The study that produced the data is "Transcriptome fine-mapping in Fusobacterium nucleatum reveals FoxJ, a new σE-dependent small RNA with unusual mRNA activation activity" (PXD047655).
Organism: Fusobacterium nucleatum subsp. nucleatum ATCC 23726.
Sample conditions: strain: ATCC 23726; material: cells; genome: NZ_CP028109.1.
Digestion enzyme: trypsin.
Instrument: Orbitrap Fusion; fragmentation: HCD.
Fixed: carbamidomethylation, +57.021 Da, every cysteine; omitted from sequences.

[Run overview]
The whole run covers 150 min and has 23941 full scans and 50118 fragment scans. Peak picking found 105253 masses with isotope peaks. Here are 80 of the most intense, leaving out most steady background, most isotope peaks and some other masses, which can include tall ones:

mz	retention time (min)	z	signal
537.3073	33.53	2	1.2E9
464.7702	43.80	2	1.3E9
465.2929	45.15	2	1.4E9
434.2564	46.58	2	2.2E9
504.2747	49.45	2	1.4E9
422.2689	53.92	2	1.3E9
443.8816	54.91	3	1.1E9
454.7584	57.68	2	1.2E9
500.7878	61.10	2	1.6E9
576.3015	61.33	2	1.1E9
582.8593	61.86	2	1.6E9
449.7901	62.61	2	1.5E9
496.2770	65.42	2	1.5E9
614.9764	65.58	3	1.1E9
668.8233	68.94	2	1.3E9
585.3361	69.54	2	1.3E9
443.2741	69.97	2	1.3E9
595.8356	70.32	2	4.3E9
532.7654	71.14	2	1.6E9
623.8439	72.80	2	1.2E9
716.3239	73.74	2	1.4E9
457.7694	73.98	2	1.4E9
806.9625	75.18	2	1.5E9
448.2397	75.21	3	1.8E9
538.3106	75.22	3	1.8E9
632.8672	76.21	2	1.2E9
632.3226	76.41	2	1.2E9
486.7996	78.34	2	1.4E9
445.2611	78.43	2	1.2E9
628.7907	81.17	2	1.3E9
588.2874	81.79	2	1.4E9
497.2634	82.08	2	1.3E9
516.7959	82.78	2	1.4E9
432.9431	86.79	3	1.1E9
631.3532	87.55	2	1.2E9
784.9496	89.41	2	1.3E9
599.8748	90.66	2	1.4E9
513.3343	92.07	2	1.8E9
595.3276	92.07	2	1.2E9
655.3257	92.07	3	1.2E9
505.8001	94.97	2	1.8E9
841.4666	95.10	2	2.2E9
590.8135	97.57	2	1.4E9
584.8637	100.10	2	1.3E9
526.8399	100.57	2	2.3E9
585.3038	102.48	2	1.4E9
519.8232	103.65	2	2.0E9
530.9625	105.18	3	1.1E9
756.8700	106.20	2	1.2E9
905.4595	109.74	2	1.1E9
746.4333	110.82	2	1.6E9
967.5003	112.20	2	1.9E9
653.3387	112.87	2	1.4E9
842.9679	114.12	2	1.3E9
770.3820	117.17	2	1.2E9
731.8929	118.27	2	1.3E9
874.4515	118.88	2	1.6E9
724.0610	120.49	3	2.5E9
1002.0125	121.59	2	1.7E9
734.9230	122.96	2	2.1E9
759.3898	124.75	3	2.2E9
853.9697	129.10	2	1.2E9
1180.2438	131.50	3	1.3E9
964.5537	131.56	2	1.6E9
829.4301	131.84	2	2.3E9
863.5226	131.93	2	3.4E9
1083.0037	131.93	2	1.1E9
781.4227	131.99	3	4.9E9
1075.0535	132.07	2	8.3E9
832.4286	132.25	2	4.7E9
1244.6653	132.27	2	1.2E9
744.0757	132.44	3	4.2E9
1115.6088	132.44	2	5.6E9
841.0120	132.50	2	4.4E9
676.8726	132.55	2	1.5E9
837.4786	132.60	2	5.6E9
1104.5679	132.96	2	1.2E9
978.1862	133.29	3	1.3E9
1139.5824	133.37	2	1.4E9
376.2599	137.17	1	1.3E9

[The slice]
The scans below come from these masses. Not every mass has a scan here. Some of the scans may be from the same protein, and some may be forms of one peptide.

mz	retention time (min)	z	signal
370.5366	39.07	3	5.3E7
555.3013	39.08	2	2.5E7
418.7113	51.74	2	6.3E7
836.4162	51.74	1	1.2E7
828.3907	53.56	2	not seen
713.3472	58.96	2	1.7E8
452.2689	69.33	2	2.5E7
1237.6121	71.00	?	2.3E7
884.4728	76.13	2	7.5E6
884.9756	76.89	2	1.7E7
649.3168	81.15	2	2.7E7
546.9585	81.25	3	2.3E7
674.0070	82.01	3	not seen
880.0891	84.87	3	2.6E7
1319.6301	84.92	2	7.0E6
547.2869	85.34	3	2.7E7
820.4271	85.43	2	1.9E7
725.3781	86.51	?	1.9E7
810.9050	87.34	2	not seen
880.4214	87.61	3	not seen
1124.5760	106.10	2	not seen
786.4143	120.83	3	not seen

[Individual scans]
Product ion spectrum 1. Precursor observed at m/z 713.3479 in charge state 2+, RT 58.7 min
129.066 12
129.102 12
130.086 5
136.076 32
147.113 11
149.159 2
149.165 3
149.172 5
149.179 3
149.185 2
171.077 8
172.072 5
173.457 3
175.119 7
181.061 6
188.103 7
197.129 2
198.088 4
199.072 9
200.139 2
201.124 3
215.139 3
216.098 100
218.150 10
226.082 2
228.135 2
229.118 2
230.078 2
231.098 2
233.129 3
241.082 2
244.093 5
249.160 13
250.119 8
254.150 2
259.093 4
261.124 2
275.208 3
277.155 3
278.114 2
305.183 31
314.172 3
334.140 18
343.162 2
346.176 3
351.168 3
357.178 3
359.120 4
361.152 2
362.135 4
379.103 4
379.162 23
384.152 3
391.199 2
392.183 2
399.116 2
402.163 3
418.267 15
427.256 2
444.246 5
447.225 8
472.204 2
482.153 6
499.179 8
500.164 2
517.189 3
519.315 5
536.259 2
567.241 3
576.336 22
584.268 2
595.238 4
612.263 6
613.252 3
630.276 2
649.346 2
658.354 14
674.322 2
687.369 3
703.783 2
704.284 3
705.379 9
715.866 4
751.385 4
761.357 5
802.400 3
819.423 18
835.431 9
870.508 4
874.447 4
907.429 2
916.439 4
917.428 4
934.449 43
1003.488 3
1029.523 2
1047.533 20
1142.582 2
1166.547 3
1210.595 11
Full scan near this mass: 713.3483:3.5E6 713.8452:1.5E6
Leading candidate: TNYLDNEGTISAK
Conf.: 50%
Other contenders: TNYIDNEGTISAK (50%)
The I/L forms fit the peaks equally well.
From: Outer membrane autotransporter barrel domain protein (HMPREF0397_1639, D5REK4)
Matched peaks (first sequence): 147.113 [y1] | 218.150 [y2] | 305.183 [y3] | 418.267 [y4] | 519.315 [y5] | 576.336 [y6] | 705.379 [y7] | 819.423 [y8] | 934.449 [y9] | 1047.533 [y10] | 1210.595 [y11] | 216.098 [b2] | 379.162 [b3] | 129.102 [y1-H2O] | 130.086 [y1-NH3] | 200.139 [y2-H2O] | 201.124 [y2-NH3] | 687.369 [y7-H2O] | 802.400 [y8-NH3] | 916.439 [y9-H2O] | 917.428 [y9-NH3] | 1029.523 [y10-H2O] | 198.088 [b2-H2O] | 199.072 [b2-NH3] | 361.152 [b3-H2O] | 362.135 [b3-NH3] | 704.284 [b6-NH3] | 188.103 [a2] | 351.168 [a3] | 197.129 [internal-TI-H2O] | 215.139 [internal-TI] | 226.082 [internal-NE-H2O] | 229.118 [internal-LD] | 230.078 [internal-DN] | 244.093 [internal-NE] | 249.160 [internal-YL-CO] | 250.119 [internal-NY-CO] | 277.155 [internal-YL] | 278.114 [internal-NY] | 343.162 [internal-LDN] | 359.120 [internal-DNE] | 391.199 [internal-NYL] | 392.183 [internal-YLD] | 402.163 [internal-NEGT] | 472.204 [internal-LDNE] | 136.076 [imm Y]

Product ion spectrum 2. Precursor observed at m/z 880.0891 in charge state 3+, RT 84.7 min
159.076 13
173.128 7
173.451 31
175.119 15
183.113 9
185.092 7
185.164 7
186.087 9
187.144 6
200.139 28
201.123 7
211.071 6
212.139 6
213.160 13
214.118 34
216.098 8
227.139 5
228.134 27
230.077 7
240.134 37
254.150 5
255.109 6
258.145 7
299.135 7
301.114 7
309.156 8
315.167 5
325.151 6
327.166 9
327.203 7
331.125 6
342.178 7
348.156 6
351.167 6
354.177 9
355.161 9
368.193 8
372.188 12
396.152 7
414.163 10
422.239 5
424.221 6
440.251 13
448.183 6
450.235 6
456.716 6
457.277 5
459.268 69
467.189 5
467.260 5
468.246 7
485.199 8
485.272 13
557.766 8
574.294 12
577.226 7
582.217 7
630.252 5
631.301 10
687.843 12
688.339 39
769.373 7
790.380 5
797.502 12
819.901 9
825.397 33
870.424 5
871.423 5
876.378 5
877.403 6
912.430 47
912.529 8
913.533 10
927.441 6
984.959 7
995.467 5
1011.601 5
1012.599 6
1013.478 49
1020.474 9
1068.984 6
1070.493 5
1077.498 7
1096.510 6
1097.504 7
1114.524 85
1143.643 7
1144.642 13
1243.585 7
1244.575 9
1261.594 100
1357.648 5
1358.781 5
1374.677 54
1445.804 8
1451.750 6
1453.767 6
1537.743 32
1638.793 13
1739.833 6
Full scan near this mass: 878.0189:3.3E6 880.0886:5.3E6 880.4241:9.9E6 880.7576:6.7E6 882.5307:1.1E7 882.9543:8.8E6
Leading candidate: GTVNLNADNTTYLFTTSHNDGNLR
Conf.: 99%
From: Outer membrane autotransporter barrel domain protein (HMPREF0397_1639, D5REK4)
Matched peaks: 175.119 [y1] | 459.268 [y4] | 574.294 [y5] | 688.339 [y6] | 825.397 [y7] | 912.430 [y8] | 456.716 [y8^2] | 1013.478 [y9] | 1114.524 [y10] | 557.766 [y10^2] | 1261.594 [y11] | 631.301 [y11^2] | 1374.677 [y12] | 687.843 [y12^2] | 1537.743 [y13] | 769.373 [y13^2] | 1638.793 [y14] | 819.901 [y14^2] | 1739.833 [y15] | 870.424 [y15^2] | 927.441 [y16^2] | 984.959 [y17^2] | 1020.474 [y18^2] | 1077.498 [y19^2] | 159.076 [b2] | 258.145 [b3] | 372.188 [b4] | 485.272 [b5] | 995.467 [y9-H2O] | 1096.510 [y10-H2O] | 1097.504 [y10-NH3] | 1243.585 [y11-H2O] | 1244.575 [y11-NH3] | 1357.648 [y12-NH3] | 1068.984 [y19-NH3^2] | 240.134 [b3-H2O] | 354.177 [b4-H2O] | 355.161 [b4-NH3] | 467.260 [b5-H2O] | 468.246 [b5-NH3] | 457.277 [a5] | 173.128 [internal-TV-CO] | 183.113 [internal-TV-H2O] | 186.087 [internal-NA] | 200.139 [internal-NL-CO] | 201.123 [internal-TV] | 214.118 [internal-VN] | 216.098 [internal-NT] | 228.134 [internal-NL] | 230.077 [internal-DN] | 301.114 [internal-NAD] | 315.167 [internal-TVN] | 327.203 [internal-VNL] | 331.125 [internal-DNT] | 342.178 [internal-NLN] | 424.221 [internal-YLF]

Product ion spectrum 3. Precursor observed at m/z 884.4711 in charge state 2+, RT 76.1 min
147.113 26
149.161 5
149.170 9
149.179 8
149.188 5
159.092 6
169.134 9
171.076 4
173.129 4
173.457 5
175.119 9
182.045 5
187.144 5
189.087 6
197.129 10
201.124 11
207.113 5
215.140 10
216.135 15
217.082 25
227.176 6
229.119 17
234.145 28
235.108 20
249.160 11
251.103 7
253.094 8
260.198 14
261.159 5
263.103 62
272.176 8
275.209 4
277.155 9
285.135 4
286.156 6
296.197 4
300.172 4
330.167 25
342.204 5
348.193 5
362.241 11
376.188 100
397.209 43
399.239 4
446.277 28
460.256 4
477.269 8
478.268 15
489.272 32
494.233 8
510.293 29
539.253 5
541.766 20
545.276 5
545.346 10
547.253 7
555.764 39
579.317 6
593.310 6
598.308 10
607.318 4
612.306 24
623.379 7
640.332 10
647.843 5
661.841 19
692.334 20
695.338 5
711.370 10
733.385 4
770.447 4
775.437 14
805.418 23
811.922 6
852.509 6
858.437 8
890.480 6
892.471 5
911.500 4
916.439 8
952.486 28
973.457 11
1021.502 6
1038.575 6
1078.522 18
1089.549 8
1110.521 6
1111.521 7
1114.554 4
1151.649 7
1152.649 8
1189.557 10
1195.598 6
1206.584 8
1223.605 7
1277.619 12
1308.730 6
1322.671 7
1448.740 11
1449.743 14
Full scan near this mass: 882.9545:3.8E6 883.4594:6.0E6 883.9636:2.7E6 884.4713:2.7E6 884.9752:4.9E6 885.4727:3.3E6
Leading candidate: KTGNSELAN[+0.9840]GHLVWLK
Conf.: 98%
From: Outer membrane autotransporter barrel domain protein (HMPREF0397_1639, D5REK4)
Matched peaks: 147.113 [y1] | 260.198 [y2] | 446.277 [y3] | 545.346 [y4] | 852.509 [y7] | 1038.575 [y9] | 916.439 [b9] | 973.457 [b10] | 1110.521 [b11] | 555.764 [b11^2] | 1223.605 [b12] | 612.306 [b12^2] | 1322.671 [b13] | 661.841 [b13^2] | 547.253 [b11-NH3^2] | 1206.584 [b12-NH3] | 330.167 [internal-SEL] | 399.239 [internal-LVW] | 159.092 [imm W] | 1111.521 [b11+i]

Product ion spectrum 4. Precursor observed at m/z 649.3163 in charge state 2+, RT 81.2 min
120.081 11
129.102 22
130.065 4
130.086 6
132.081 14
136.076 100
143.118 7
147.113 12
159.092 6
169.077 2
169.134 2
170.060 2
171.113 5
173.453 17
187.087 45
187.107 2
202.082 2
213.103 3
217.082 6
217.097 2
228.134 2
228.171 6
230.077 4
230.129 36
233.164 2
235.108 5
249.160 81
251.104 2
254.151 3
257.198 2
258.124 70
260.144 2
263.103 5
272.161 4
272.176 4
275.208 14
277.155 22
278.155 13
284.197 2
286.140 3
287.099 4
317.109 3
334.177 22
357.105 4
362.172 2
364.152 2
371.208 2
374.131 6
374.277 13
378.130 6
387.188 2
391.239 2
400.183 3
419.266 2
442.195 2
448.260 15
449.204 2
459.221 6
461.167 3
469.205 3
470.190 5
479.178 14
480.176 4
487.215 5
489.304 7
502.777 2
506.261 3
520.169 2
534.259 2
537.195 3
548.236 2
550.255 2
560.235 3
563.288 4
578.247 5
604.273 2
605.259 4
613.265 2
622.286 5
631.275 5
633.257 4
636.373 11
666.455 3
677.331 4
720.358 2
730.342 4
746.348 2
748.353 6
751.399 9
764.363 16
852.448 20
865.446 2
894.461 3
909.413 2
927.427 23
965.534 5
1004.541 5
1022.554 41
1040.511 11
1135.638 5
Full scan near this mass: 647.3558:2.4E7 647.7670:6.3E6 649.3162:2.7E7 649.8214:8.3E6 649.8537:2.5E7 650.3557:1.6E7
Leading candidate: AWIYSNN[+0.9840]GIMK
Conf.: 98%
From: Outer membrane autotransporter barrel domain protein (HMPREF0397_1639, D5REK4)
Matched peaks: 147.113 [y1] | 278.155 [y2] | 391.239 [y3] | 448.260 [y4] | 563.288 [y5] | 677.331 [y6] | 764.363 [y7] | 927.427 [y8] | 1040.511 [y9] | 258.124 [b2] | 371.208 [b3] | 129.102 [y1-H2O] | 130.086 [y1-NH3] | 260.144 [y2-H2O] | 746.348 [y7-H2O] | 909.413 [y8-H2O] | 230.129 [a2] | 286.140 [internal-N[+0.9840]GI] | 287.099 [internal-NN[+0.9840]G] | 317.109 [internal-SNN[+0.9840]] | 374.131 [internal-SNN[+0.9840]G] | 400.183 [internal-NN[+0.9840]GI] | 480.176 [internal-YSNN[+0.9840]] | 136.076 [imm Y] | 159.092 [imm W]

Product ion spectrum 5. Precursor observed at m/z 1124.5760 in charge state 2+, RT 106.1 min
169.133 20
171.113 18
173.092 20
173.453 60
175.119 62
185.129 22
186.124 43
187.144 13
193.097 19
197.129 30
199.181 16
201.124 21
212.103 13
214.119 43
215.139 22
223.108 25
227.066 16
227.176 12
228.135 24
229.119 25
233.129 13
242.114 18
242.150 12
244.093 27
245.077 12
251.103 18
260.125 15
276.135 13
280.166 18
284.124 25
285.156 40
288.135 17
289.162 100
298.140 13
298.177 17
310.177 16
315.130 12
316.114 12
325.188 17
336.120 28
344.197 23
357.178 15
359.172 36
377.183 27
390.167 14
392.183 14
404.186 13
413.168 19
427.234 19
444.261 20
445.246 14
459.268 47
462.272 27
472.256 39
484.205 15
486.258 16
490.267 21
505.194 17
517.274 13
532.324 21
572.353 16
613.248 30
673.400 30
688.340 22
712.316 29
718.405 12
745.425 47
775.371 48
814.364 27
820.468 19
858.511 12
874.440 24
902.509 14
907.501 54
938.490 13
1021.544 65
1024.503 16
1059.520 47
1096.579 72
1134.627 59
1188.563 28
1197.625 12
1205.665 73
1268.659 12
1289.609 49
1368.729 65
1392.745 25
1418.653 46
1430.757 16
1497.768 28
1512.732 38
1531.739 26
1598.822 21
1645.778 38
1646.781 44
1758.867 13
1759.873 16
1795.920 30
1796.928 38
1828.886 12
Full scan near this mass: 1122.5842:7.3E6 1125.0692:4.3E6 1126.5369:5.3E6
Leading candidate: AGFTLINLETEGQVSGNLDNR
Conf.: 90%
From: Outer membrane autotransporter barrel domain protein (HMPREF0397_1639, D5REK4)
Matched peaks: 175.119 [y1] | 289.162 [y2] | 404.186 [y3] | 517.274 [y4] | 688.340 [y6] | 775.371 [y7] | 874.440 [y8] | 1059.520 [y10] | 1188.563 [y11] | 1289.609 [y12] | 1418.653 [y13] | 1531.739 [y14] | 1645.778 [y15] | 1758.867 [y16] | 276.135 [b3] | 377.183 [b4] | 490.267 [b5] | 359.172 [b4-H2O] | 472.256 [b5-H2O] | 462.272 [a5] | 285.156 [internal-GQV] | 315.130 [internal-EGQ] | 357.178 [internal-NLE] | 1646.781 [y15+i] | 1759.873 [y16+i]

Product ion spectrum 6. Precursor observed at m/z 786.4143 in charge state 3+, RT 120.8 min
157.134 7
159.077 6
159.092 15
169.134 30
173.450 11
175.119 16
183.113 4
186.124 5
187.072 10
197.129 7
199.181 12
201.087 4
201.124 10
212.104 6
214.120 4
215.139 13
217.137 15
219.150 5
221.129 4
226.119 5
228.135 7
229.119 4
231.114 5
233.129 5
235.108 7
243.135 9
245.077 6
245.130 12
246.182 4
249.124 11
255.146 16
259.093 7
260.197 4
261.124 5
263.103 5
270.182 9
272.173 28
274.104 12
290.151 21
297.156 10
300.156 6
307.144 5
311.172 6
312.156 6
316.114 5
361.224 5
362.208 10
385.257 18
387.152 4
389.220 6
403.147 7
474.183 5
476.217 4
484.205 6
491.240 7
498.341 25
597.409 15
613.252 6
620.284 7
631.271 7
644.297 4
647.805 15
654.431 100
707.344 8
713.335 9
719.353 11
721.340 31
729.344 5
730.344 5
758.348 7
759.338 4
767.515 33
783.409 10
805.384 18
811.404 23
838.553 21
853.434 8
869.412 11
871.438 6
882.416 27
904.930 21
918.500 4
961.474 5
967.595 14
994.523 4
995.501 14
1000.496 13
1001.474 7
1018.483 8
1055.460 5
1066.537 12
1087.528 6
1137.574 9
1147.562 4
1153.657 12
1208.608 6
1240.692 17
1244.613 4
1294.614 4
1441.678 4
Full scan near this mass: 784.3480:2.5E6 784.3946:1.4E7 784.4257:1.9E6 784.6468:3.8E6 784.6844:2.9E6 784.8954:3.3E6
Leading candidate: AAFVNDGTIEVSGEEAIGVILPR
Conf.: 99%
From: Outer membrane autotransporter barrel domain protein (HMPREF0397_1639, D5REK4)
Matched peaks: 175.119 [y1] | 272.173 [y2] | 385.257 [y3] | 498.341 [y4] | 597.409 [y5] | 654.431 [y6] | 767.515 [y7] | 838.553 [y8] | 967.595 [y9] | 1153.657 [y11] | 1240.692 [y12] | 290.151 [b3] | 389.220 [b4] | 1018.483 [b10] | 255.146 [y2-NH3] | 758.348 [b8-H2O] | 759.338 [b8-NH3] | 871.438 [b9-H2O] | 361.224 [a4] | 270.182 [internal-IGV] | 274.104 [internal-DGT] | 316.114 [internal-GEE] | 387.152 [internal-GEEA] | 403.147 [internal-SGEE] | 476.217 [internal-FVND]

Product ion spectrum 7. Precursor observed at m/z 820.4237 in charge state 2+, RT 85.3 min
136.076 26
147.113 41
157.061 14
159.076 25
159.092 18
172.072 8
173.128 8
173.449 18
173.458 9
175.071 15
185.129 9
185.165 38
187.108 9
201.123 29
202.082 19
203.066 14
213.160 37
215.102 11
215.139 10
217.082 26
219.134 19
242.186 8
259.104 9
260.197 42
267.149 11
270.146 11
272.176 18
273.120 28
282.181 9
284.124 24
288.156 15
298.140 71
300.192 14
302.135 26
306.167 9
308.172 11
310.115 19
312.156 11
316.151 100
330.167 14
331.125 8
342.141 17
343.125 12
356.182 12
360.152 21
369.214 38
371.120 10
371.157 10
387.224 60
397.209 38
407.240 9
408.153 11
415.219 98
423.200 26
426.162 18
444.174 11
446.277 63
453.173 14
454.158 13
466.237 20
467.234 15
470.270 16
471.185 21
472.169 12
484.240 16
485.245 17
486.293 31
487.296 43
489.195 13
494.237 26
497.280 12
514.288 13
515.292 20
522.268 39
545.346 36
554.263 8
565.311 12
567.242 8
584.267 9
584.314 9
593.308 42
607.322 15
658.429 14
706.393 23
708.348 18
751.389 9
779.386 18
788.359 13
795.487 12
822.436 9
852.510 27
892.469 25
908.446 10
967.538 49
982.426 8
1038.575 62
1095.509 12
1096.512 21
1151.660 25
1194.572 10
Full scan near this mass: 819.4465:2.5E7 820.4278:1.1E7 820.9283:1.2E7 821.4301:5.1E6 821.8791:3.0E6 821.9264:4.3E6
Against scan 3, this peptide measures about 128.09 Da lighter. The peaks in common include that scan's y1, y2, y3, y4, y7 and y9. Moved by the same mass: that scan's b11 to 982.426 (b10 here), b12 to 1095.509 (b11 here), b13 to 1194.572 (b12 here).
Leading candidate: TGNSELAN[+0.9840]GHLVWLK
Conf.: 99%
From: Outer membrane autotransporter barrel domain protein (HMPREF0397_1639, D5REK4)
Matched peaks: 147.113 [y1] | 260.197 [y2] | 446.277 [y3] | 545.346 [y4] | 658.429 [y5] | 795.487 [y6] | 852.510 [y7] | 967.538 [y8] | 1038.575 [y9] | 1151.660 [y10] | 159.076 [b2] | 273.120 [b3] | 360.152 [b4] | 489.195 [b5] | 982.426 [b10] | 1095.509 [b11] | 1194.572 [b12] | 242.186 [y2-H2O] | 342.141 [b4-H2O] | 343.125 [b4-NH3] | 471.185 [b5-H2O] | 472.169 [b5-NH3] | 584.267 [b6-H2O] | 259.104 [internal-GNS] | 308.172 [internal-GHL] | 310.115 [internal-N[+0.9840]GH] | 312.156 [internal-SEL-H2O] | 330.167 [internal-SEL] | 331.125 [internal-NSE] | 407.240 [internal-GHLV] | 423.200 [internal-N[+0.9840]GHL] | 159.092 [imm W]

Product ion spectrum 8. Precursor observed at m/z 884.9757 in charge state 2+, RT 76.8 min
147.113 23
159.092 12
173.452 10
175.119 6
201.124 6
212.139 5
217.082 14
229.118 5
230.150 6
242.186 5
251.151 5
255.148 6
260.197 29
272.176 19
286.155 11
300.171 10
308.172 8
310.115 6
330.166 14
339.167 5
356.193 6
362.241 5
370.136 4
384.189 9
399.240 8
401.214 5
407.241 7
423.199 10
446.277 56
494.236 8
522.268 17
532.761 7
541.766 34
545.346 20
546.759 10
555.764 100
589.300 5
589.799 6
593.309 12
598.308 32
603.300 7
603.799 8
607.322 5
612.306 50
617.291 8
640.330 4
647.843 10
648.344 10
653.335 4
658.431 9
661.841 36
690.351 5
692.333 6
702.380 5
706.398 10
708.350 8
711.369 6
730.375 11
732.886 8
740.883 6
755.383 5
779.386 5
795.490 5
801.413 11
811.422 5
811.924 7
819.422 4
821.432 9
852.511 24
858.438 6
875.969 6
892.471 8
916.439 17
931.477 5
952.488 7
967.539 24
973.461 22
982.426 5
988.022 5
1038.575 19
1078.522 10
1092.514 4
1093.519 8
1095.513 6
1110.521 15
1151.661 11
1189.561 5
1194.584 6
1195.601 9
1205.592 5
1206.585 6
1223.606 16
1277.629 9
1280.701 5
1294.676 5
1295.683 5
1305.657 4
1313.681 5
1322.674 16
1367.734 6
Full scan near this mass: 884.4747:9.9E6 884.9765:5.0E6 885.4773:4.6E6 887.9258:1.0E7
Leading candidate: KTGNSELAN[+0.9840]GHLVWLK as its M+1 isotope
Conf.: 90%
From: Outer membrane autotransporter barrel domain protein (HMPREF0397_1639, D5REK4)
Matched peaks: 147.113 [y1] | 260.197 [y2] | 446.277 [y3] | 545.346 [y4] | 658.431 [y5] | 795.490 [y6] | 852.511 [y7] | 967.539 [y8] | 1038.575 [y9] | 1151.661 [y10] | 1280.701 [y11] | 1367.734 [y12] | 230.150 [b2] | 401.214 [b4] | 617.291 [b6] | 730.375 [b7] | 801.413 [b8] | 916.439 [b9] | 973.461 [b10] | 1110.521 [b11] | 555.764 [b11^2] | 1223.606 [b12] | 612.306 [b12^2] | 1322.674 [b13] | 661.841 [b13^2] | 811.422 [b15^2] | 242.186 [y2-H2O] | 732.886 [y13-NH3^2] | 212.139 [b2-H2O] | 384.189 [b4-NH3] | 1092.514 [b11-H2O] | 546.759 [b11-H2O^2] | 1205.592 [b12-H2O] | 1206.585 [b12-NH3] | 603.300 [b12-H2O^2] | 603.799 [b12-NH3^2] | 1305.657 [b13-NH3] | 589.300 [a6] | 702.380 [a7] | 1294.676 [a13] | 875.969 [precursor-NH3^2] | 217.082 [internal-SE] | 251.151 [internal-HL] | 272.176 [internal-WL-CO] | 286.155 [internal-VW] | 300.171 [internal-WL] | 308.172 [internal-GHL] | 310.115 [internal-N[+0.9840]GH] | 330.166 [internal-SEL] | 399.240 [internal-LVW] | 407.241 [internal-GHLV] | 423.199 [internal-N[+0.9840]GHL] | 159.092 [imm W] | 811.924 [b15^2+i] | 1093.519 [b11-H2O+i] | 1295.683 [a13+i]

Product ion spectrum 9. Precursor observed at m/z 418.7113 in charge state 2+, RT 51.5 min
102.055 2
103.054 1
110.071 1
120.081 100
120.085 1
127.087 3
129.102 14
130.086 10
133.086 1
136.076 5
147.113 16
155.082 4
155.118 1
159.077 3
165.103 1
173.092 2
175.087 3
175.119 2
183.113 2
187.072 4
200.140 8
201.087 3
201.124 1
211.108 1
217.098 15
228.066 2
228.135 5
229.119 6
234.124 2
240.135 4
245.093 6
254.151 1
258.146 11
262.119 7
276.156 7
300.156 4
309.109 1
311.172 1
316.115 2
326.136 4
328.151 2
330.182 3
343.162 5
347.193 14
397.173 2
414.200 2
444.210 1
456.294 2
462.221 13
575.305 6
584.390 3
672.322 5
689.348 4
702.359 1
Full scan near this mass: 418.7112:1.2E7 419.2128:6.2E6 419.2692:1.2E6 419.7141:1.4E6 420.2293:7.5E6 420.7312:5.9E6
Leading candidate: FNIDAEK
Conf.: 99%
From: Outer membrane autotransporter barrel domain protein (HMPREF0397_1639, D5REK4)
Matched peaks: 147.113 [y1] | 276.156 [y2] | 347.193 [y3] | 462.221 [y4] | 575.305 [y5] | 689.348 [y6] | 262.119 [b2] | 129.102 [y1-H2O] | 130.086 [y1-NH3] | 258.146 [y2-H2O] | 444.210 [y4-H2O] | 672.322 [y6-NH3] | 245.093 [b2-NH3] | 234.124 [a2] | 159.077 [internal-DA-CO] | 173.092 [internal-AE-CO] | 187.072 [internal-DA] | 200.140 [internal-NI-CO] | 201.087 [internal-AE] | 201.124 [internal-ID-CO] | 228.135 [internal-NI] | 229.119 [internal-ID] | 300.156 [internal-IDA] | 316.115 [internal-DAE] | 343.162 [internal-NID] | 414.200 [internal-NIDA] | 102.055 [imm E] | 120.081 [imm F]

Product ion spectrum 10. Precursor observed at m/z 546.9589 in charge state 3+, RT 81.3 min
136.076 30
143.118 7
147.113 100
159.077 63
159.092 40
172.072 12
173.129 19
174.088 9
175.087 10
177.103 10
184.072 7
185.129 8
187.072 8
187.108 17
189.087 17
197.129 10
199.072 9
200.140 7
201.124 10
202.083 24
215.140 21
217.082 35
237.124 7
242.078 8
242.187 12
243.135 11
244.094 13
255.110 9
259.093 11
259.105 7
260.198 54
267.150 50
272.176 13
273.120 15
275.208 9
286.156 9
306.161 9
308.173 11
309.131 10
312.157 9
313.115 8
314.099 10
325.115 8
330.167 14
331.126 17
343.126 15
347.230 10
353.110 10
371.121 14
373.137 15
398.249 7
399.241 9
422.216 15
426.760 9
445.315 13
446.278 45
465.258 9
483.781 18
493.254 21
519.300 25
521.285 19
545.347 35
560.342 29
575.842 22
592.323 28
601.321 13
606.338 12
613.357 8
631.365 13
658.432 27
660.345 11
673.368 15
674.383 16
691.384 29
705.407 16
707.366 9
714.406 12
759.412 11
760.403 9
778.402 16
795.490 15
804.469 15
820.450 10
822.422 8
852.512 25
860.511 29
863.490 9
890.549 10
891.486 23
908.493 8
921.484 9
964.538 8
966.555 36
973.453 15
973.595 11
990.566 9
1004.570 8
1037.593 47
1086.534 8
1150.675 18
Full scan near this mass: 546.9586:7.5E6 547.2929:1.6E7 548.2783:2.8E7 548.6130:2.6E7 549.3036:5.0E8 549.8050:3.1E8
Against scan 7, the neutral mass is about 0.98 Da lighter. Recurring here: scan 7's b3, y1, y2, y3, y4, y5, y6 and y7. Moved by the same mass: scan 7's y8 to 966.555, y9 to 1037.593, y10 to 1150.675.
Leading candidate: TGNSELANGHLVWLK
Conf.: 99%
From: Outer membrane autotransporter barrel domain protein (HMPREF0397_1639, D5REK4)
Matched peaks: 147.113 [y1] | 260.198 [y2] | 446.278 [y3] | 545.347 [y4] | 658.432 [y5] | 795.490 [y6] | 398.249 [y6^2] | 852.512 [y7] | 426.760 [y7^2] | 966.555 [y8] | 483.781 [y8^2] | 1037.593 [y9] | 519.300 [y9^2] | 1150.675 [y10] | 575.842 [y10^2] | 159.077 [b2] | 273.120 [b3] | 242.187 [y2-H2O] | 760.403 [y14-H2O^2] | 255.110 [b3-H2O] | 343.126 [b4-NH3] | 259.105 [internal-GNS] | 308.173 [internal-GHL] | 309.131 [internal-NGH] | 312.157 [internal-SEL-H2O] | 313.115 [internal-NSE-H2O] | 330.167 [internal-SEL] | 331.126 [internal-NSE] | 399.241 [internal-LVW] | 422.216 [internal-NGHL] | 159.092 [imm W]

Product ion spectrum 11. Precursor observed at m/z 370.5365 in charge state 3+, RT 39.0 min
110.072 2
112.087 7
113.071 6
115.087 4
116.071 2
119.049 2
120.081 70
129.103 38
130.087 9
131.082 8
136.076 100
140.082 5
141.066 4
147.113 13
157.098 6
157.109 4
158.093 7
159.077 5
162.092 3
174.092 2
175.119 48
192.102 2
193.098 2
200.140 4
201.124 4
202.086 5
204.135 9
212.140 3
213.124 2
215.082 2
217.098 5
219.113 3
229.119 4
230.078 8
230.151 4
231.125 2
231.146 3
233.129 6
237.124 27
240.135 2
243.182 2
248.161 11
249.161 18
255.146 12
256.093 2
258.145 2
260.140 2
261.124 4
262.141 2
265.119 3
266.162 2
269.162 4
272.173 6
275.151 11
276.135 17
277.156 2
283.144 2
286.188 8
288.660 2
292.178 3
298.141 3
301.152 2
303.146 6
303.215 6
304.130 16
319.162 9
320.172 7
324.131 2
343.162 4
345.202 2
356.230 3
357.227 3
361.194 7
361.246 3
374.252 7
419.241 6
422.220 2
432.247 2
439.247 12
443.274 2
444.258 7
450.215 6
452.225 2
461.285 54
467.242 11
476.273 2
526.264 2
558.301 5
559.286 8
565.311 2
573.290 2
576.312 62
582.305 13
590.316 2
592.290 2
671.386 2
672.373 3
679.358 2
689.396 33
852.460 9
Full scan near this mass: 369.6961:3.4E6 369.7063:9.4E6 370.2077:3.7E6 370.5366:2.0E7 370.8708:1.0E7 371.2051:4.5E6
Leading candidate: VGTYIDSAKR
Conf.: 99%
From: Outer membrane autotransporter barrel domain protein (HMPREF0397_1639, D5REK4)
Matched peaks: 175.119 [y1] | 303.215 [y2] | 374.252 [y3] | 461.285 [y4] | 231.146 [y4^2] | 576.312 [y5] | 288.660 [y5^2] | 689.396 [y6] | 345.202 [y6^2] | 852.460 [y7] | 157.098 [b2] | 258.145 [b3] | 157.109 [y1-H2O] | 158.093 [y1-NH3] | 286.188 [y2-NH3] | 357.227 [y3-NH3] | 443.274 [y4-H2O] | 444.258 [y4-NH3] | 558.301 [y5-H2O] | 559.286 [y5-NH3] | 671.386 [y6-H2O] | 672.373 [y6-NH3] | 240.135 [b3-H2O] | 129.103 [a2] | 230.151 [a3] | 131.082 [internal-GT-CO] | 141.066 [internal-GT-H2O] | 159.077 [internal-GT] | 200.140 [internal-AK] | 201.124 [internal-ID-CO] | 229.119 [internal-ID] | 237.124 [internal-TY-CO] | 249.161 [internal-YI-CO] | 265.119 [internal-TY] | 277.156 [internal-YI] | 112.087 [imm R-NH3] | 136.076 [imm Y]

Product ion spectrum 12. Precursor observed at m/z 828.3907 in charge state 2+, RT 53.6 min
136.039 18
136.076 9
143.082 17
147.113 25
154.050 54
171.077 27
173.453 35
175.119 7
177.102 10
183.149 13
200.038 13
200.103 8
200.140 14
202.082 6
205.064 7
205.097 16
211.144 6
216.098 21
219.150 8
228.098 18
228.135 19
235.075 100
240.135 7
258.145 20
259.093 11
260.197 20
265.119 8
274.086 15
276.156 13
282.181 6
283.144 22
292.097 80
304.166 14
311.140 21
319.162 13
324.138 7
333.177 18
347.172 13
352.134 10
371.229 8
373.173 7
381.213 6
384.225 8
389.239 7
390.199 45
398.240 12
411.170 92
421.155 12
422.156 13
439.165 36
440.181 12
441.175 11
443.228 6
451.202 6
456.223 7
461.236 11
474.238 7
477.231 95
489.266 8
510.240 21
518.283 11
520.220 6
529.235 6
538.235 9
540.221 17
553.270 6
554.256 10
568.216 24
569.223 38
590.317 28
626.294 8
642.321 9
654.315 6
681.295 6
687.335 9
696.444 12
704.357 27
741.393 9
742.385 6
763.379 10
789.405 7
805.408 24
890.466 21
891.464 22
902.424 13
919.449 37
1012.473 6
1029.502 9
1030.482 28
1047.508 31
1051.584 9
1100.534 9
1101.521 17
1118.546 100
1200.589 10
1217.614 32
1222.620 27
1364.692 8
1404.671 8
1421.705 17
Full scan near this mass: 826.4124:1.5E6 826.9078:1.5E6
Leading candidate: SM[+15.9949]GFVAQNTNISNEK
Conf.: 99%
From: Outer membrane autotransporter barrel domain protein (HMPREF0397_1639, D5REK4)
Matched peaks: 147.113 [y1] | 276.156 [y2] | 390.199 [y3] | 477.231 [y4] | 590.317 [y5] | 704.357 [y6] | 805.408 [y7] | 919.449 [y8] | 1047.508 [y9] | 1118.546 [y10] | 1217.614 [y11] | 1364.692 [y12] | 1421.705 [y13] | 235.075 [b2] | 292.097 [b3] | 439.165 [b4] | 538.235 [b5] | 258.145 [y2-H2O] | 373.173 [y3-NH3] | 687.335 [y6-NH3] | 902.424 [y8-NH3] | 1029.502 [y9-H2O] | 1030.482 [y9-NH3] | 1100.534 [y10-H2O] | 1101.521 [y10-NH3] | 1200.589 [y11-NH3] | 1404.671 [y13-NH3] | 171.077 [b2-CH4SO] | 228.098 [b3-CH4SO] | 274.086 [b3-H2O] | 421.155 [b4-H2O] | 474.238 [b5-CH4SO] | 520.220 [b5-H2O] | 411.170 [a4] | 510.240 [a5] | 177.102 [internal-GF-CO] | 200.103 [internal-AQ] | 200.140 [internal-NI-CO] | 202.082 [internal-SN] | 205.064 [internal-M[+15.9949]G] | 205.097 [internal-GF] | 216.098 [internal-NT] | 228.135 [internal-NI] | 304.166 [internal-GFV] | 352.134 [internal-M[+15.9949]GF] | 443.228 [internal-NTNI] | 451.202 [internal-M[+15.9949]GFV]

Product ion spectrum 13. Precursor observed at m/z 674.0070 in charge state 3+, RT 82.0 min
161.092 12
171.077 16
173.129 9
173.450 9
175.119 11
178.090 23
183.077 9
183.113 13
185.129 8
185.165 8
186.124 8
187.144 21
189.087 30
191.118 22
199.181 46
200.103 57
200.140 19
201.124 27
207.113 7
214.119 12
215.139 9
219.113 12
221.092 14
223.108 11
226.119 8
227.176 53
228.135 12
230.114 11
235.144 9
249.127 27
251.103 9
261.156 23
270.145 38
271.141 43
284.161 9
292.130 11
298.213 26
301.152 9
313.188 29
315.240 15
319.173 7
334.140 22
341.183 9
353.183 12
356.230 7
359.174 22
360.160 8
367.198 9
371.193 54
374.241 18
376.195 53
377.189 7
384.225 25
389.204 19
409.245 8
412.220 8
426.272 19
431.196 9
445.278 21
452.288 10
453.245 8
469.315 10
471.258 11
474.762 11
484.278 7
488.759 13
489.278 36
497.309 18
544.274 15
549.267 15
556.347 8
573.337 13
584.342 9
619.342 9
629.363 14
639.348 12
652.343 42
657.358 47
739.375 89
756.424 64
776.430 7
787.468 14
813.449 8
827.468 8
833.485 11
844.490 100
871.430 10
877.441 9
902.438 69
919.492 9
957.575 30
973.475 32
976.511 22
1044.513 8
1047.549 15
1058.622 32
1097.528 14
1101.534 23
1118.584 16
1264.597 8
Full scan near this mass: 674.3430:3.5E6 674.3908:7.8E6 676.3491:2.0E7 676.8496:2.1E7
Leading candidate: AEGK[+14.0157]GSIVYGAAYSYLGSGR
Conf.: 80%
Other contenders: AE[+14.0157]GKGSIVYGAAYSYLGSGR (5%)
Localization is not certain.
From: Outer membrane autotransporter barrel domain protein (HMPREF0397_1639, D5REK4)
Matched peaks (first sequence): 175.119 [y1] | 319.173 [y3] | 376.195 [y4] | 489.278 [y5] | 652.343 [y6] | 739.375 [y7] | 902.438 [y8] | 973.475 [y9] | 1044.513 [y10] | 1101.534 [y11] | 1264.597 [y12] | 544.274 [b6] | 657.358 [b7] | 756.424 [b8] | 919.492 [b9] | 976.511 [b10] | 488.759 [b10^2] | 1047.549 [b11] | 1118.584 [b12] | 183.077 [b2-H2O] | 639.348 [b7-H2O] | 230.114 [a3] | 629.363 [a7] | 200.103 [internal-GAA] | 292.130 [internal-YGA]

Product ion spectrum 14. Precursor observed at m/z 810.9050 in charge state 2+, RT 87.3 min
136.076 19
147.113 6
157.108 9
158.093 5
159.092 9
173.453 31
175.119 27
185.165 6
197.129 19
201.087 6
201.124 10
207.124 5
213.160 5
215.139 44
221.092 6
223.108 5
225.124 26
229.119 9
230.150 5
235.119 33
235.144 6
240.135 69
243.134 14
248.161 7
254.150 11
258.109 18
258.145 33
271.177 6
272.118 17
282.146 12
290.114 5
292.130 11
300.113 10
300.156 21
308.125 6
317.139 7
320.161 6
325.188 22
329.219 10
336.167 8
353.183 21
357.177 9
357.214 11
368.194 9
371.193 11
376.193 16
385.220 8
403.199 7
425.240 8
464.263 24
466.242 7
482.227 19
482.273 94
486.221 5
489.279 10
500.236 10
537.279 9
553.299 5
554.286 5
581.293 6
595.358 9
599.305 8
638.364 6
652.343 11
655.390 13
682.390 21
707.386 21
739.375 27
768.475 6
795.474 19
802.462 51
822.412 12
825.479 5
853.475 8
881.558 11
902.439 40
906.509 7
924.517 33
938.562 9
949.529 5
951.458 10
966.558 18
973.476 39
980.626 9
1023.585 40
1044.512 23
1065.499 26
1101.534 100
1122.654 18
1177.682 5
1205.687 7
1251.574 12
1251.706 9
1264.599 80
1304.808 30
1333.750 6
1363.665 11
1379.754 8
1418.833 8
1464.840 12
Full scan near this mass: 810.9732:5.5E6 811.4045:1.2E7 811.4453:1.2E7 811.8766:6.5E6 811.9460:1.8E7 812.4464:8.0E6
Leading candidate: GSIVYGAAYSYLGSGR
Conf.: 99%
From: Outer membrane autotransporter barrel domain protein (HMPREF0397_1639, D5REK4)
Matched peaks: 175.119 [y1] | 376.193 [y4] | 489.279 [y5] | 652.343 [y6] | 739.375 [y7] | 902.439 [y8] | 973.476 [y9] | 1044.512 [y10] | 1101.534 [y11] | 1264.599 [y12] | 1363.665 [y13] | 258.145 [b3] | 357.214 [b4] | 157.108 [y1-H2O] | 158.093 [y1-NH3] | 240.135 [b3-H2O] | 951.458 [b10-H2O] | 230.150 [a3] | 329.219 [a4] | 292.130 [internal-YGA] | 320.161 [internal-VYG] | 136.076 [imm Y]
Probable second peptide in the scan: ELGAEVVEISLPHTK/2 at m/z 811.44, with 147.113 [y1] | 243.134 [b2] | 248.161 [y2] | 300.156 [b3] | 371.193 [b4] | 385.220 [y3] | 482.273 [y4] | 500.236 [b5] | 595.358 [y5] | 599.305 [b6] | 682.390 [y6] | 795.474 [y7] | 924.517 [y8] | 1023.585 [y9] | 1122.654 [y10] | 1251.706 [y11] | 1379.754 [y13]

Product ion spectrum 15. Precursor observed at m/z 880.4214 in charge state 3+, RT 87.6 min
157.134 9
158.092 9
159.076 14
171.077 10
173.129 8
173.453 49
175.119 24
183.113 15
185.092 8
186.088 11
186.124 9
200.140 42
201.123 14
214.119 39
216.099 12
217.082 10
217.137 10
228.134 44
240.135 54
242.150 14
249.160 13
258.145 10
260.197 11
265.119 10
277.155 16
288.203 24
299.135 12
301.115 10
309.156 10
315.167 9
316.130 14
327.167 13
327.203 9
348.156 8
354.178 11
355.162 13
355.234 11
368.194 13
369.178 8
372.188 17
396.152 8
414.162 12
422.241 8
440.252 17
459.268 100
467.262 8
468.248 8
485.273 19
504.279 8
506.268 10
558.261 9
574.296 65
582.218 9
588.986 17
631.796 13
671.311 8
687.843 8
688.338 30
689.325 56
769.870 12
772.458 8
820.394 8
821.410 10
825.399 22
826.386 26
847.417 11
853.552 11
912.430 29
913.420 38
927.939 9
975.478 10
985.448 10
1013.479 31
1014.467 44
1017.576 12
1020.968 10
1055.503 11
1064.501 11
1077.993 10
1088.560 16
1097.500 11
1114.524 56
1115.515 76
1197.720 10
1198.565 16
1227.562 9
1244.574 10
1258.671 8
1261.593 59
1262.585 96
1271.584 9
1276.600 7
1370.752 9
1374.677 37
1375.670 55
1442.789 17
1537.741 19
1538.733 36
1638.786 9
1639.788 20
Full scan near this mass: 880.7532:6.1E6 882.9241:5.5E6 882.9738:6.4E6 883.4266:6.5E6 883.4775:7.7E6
Against scan 2, this peptide measures about 1.00 Da heavier. Shared peaks include scan 2's b2, b3, b4, b5, y1, y4 and y5. Shifted by that mass: scan 2's y6 to 689.325, y7 to 826.386, y8 to 913.420, y9 to 1014.467, y10 to 1115.515.
Leading candidate: GTVNLNADNTTYLFTTSHN[+0.9840]DGNLR
Conf.: 99%
From: Outer membrane autotransporter barrel domain protein (HMPREF0397_1639, D5REK4)
Matched peaks: 175.119 [y1] | 288.203 [y2] | 459.268 [y4] | 574.296 [y5] | 689.325 [y6] | 826.386 [y7] | 913.420 [y8] | 1014.467 [y9] | 1115.515 [y10] | 558.261 [y10^2] | 1262.585 [y11] | 631.796 [y11^2] | 1375.670 [y12] | 688.338 [y12^2] | 1538.733 [y13] | 769.870 [y13^2] | 1639.788 [y14] | 820.394 [y14^2] | 927.939 [y16^2] | 985.448 [y17^2] | 1020.968 [y18^2] | 1077.993 [y19^2] | 159.076 [b2] | 258.145 [b3] | 372.188 [b4] | 485.273 [b5] | 158.092 [y1-NH3] | 671.311 [y6-H2O] | 1097.500 [y10-H2O] | 1244.574 [y11-H2O] | 240.135 [b3-H2O] | 354.178 [b4-H2O] | 355.162 [b4-NH3] | 467.262 [b5-H2O] | 468.248 [b5-NH3] | 173.129 [internal-TV-CO] | 183.113 [internal-TV-H2O] | 186.088 [internal-NA] | 186.124 [internal-VN-CO] | 200.140 [internal-NL-CO] | 201.123 [internal-TV] | 214.119 [internal-VN] | 216.099 [internal-NT] | 228.134 [internal-NL] | 249.160 [internal-YL-CO] | 265.119 [internal-TY] | 277.155 [internal-YL] | 301.115 [internal-NAD] | 315.167 [internal-TVN] | 327.203 [internal-VNL]

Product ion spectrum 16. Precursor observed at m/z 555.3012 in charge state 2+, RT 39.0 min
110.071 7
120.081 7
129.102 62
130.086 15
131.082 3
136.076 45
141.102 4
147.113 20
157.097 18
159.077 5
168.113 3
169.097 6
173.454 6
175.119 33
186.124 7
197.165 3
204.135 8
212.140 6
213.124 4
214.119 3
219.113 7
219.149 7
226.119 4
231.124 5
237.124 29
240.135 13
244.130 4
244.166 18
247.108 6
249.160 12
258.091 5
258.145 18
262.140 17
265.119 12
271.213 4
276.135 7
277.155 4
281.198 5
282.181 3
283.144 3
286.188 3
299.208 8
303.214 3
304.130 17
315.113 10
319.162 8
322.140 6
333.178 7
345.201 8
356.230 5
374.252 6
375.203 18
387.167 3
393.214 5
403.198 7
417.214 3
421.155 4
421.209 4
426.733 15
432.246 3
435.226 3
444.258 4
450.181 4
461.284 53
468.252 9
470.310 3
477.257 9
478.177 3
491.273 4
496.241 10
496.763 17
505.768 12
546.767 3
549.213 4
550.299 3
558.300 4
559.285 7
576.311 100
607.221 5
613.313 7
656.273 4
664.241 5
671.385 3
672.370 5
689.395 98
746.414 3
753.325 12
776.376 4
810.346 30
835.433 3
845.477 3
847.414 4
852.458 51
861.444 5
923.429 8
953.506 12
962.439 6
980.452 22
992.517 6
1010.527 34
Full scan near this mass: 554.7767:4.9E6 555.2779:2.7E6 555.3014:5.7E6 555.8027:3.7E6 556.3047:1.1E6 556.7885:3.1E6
The same neutral mass as scan 11, at another charge and at about the same time. The peaks in common include that scan's y1, y2, y3, y4, y5, y6, y6^2 and y7.
Leading candidate: VGTYIDSAKR
Conf.: 99%
From: Outer membrane autotransporter barrel domain protein (HMPREF0397_1639, D5REK4)
Matched peaks: 175.119 [y1] | 303.214 [y2] | 374.252 [y3] | 461.284 [y4] | 576.311 [y5] | 689.395 [y6] | 345.201 [y6^2] | 852.458 [y7] | 426.733 [y7^2] | 953.506 [y8] | 477.257 [y8^2] | 1010.527 [y9] | 505.768 [y9^2] | 157.097 [b2] | 258.145 [b3] | 421.209 [b4] | 286.188 [y2-NH3] | 444.258 [y4-NH3] | 558.300 [y5-H2O] | 559.285 [y5-NH3] | 671.385 [y6-H2O] | 672.370 [y6-NH3] | 835.433 [y7-NH3] | 992.517 [y9-H2O] | 496.763 [y9-H2O^2] | 240.135 [b3-H2O] | 403.198 [b4-H2O] | 129.102 [a2] | 393.214 [a4] | 131.082 [internal-GT-CO] | 159.077 [internal-GT] | 237.124 [internal-TY-CO] | 247.108 [internal-TY-H2O] | 249.160 [internal-YI-CO] | 265.119 [internal-TY] | 277.155 [internal-YI] | 304.130 [internal-GTY-H2O] | 322.140 [internal-GTY] | 435.226 [internal-GTYI] | 136.076 [imm Y]
Probable second peptide in the scan: KGIGPCYADK/2 at m/z 554.78, with 147.113 [y1] | 186.124 [b2] | 262.140 [y2] | 299.208 [b3] | 333.178 [y3] | 356.230 [b4] | 496.241 [y4] | 613.313 [b6] | 656.273 [y5] | 753.325 [y6] | 776.376 [b7] | 810.346 [y7] | 847.414 [b8] | 923.429 [y8] | 962.439 [b9] | 980.452 [y9]

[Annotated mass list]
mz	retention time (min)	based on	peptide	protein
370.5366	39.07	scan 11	VGTYIDSAKR	Outer membrane autotransporter barrel domain protein (D5REK4)
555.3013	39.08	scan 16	VGTYIDSAKR	Outer membrane autotransporter barrel domain protein (D5REK4)
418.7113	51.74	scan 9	FNIDAEK	Outer membrane autotransporter barrel domain protein (D5REK4)
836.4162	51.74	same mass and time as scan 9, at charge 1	FNIDAEK	Outer membrane autotransporter barrel domain protein (D5REK4)
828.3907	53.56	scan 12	SM[+15.9949]GFVAQNTNISNEK	Outer membrane autotransporter barrel domain protein (D5REK4)
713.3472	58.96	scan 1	TNYLDNEGTISAK (I or L uncertain)	Outer membrane autotransporter barrel domain protein (D5REK4)
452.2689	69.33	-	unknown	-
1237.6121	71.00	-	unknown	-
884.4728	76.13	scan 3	KTGNSELAN[+0.9840]GHLVWLK	Outer membrane autotransporter barrel domain protein (D5REK4)
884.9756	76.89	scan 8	KTGNSELAN[+0.9840]GHLVWLK as its M+1 isotope	Outer membrane autotransporter barrel domain protein (D5REK4)
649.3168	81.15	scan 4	AWIYSNN[+0.9840]GIMK	Outer membrane autotransporter barrel domain protein (D5REK4)
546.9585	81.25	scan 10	TGNSELANGHLVWLK	Outer membrane autotransporter barrel domain protein (D5REK4)
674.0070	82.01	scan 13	AEGK[+14.0157]GSIVYGAAYSYLGSGR (site uncertain)	Outer membrane autotransporter barrel domain protein (D5REK4)
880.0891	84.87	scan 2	GTVNLNADNTTYLFTTSHNDGNLR	Outer membrane autotransporter barrel domain protein (D5REK4)
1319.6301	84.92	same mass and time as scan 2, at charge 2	GTVNLNADNTTYLFTTSHNDGNLR	Outer membrane autotransporter barrel domain protein (D5REK4)
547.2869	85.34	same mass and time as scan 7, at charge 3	TGNSELAN[+0.9840]GHLVWLK	Outer membrane autotransporter barrel domain protein (D5REK4)
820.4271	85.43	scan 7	TGNSELAN[+0.9840]GHLVWLK	Outer membrane autotransporter barrel domain protein (D5REK4)
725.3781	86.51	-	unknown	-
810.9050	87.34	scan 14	GSIVYGAAYSYLGSGR	Outer membrane autotransporter barrel domain protein (D5REK4)
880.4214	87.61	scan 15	GTVNLNADNTTYLFTTSHN[+0.9840]DGNLR	Outer membrane autotransporter barrel domain protein (D5REK4)
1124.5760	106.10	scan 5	AGFTLINLETEGQVSGNLDNR	Outer membrane autotransporter barrel domain protein (D5REK4)
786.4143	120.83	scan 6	AAFVNDGTIEVSGEEAIGVILPR	Outer membrane autotransporter barrel domain protein (D5REK4)

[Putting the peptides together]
- Scans 1, 2, 3, 4, 5, 6, 7, 8, 9, 10, 11, 12, 13, 14, 15 and 16: 12 peptides of Outer membrane autotransporter barrel domain protein (HMPREF0397_1639, D5REK4). These scans cover residues 393-423, 449-485, 503-572, 582-596 and 601-607 of its 3461 residues.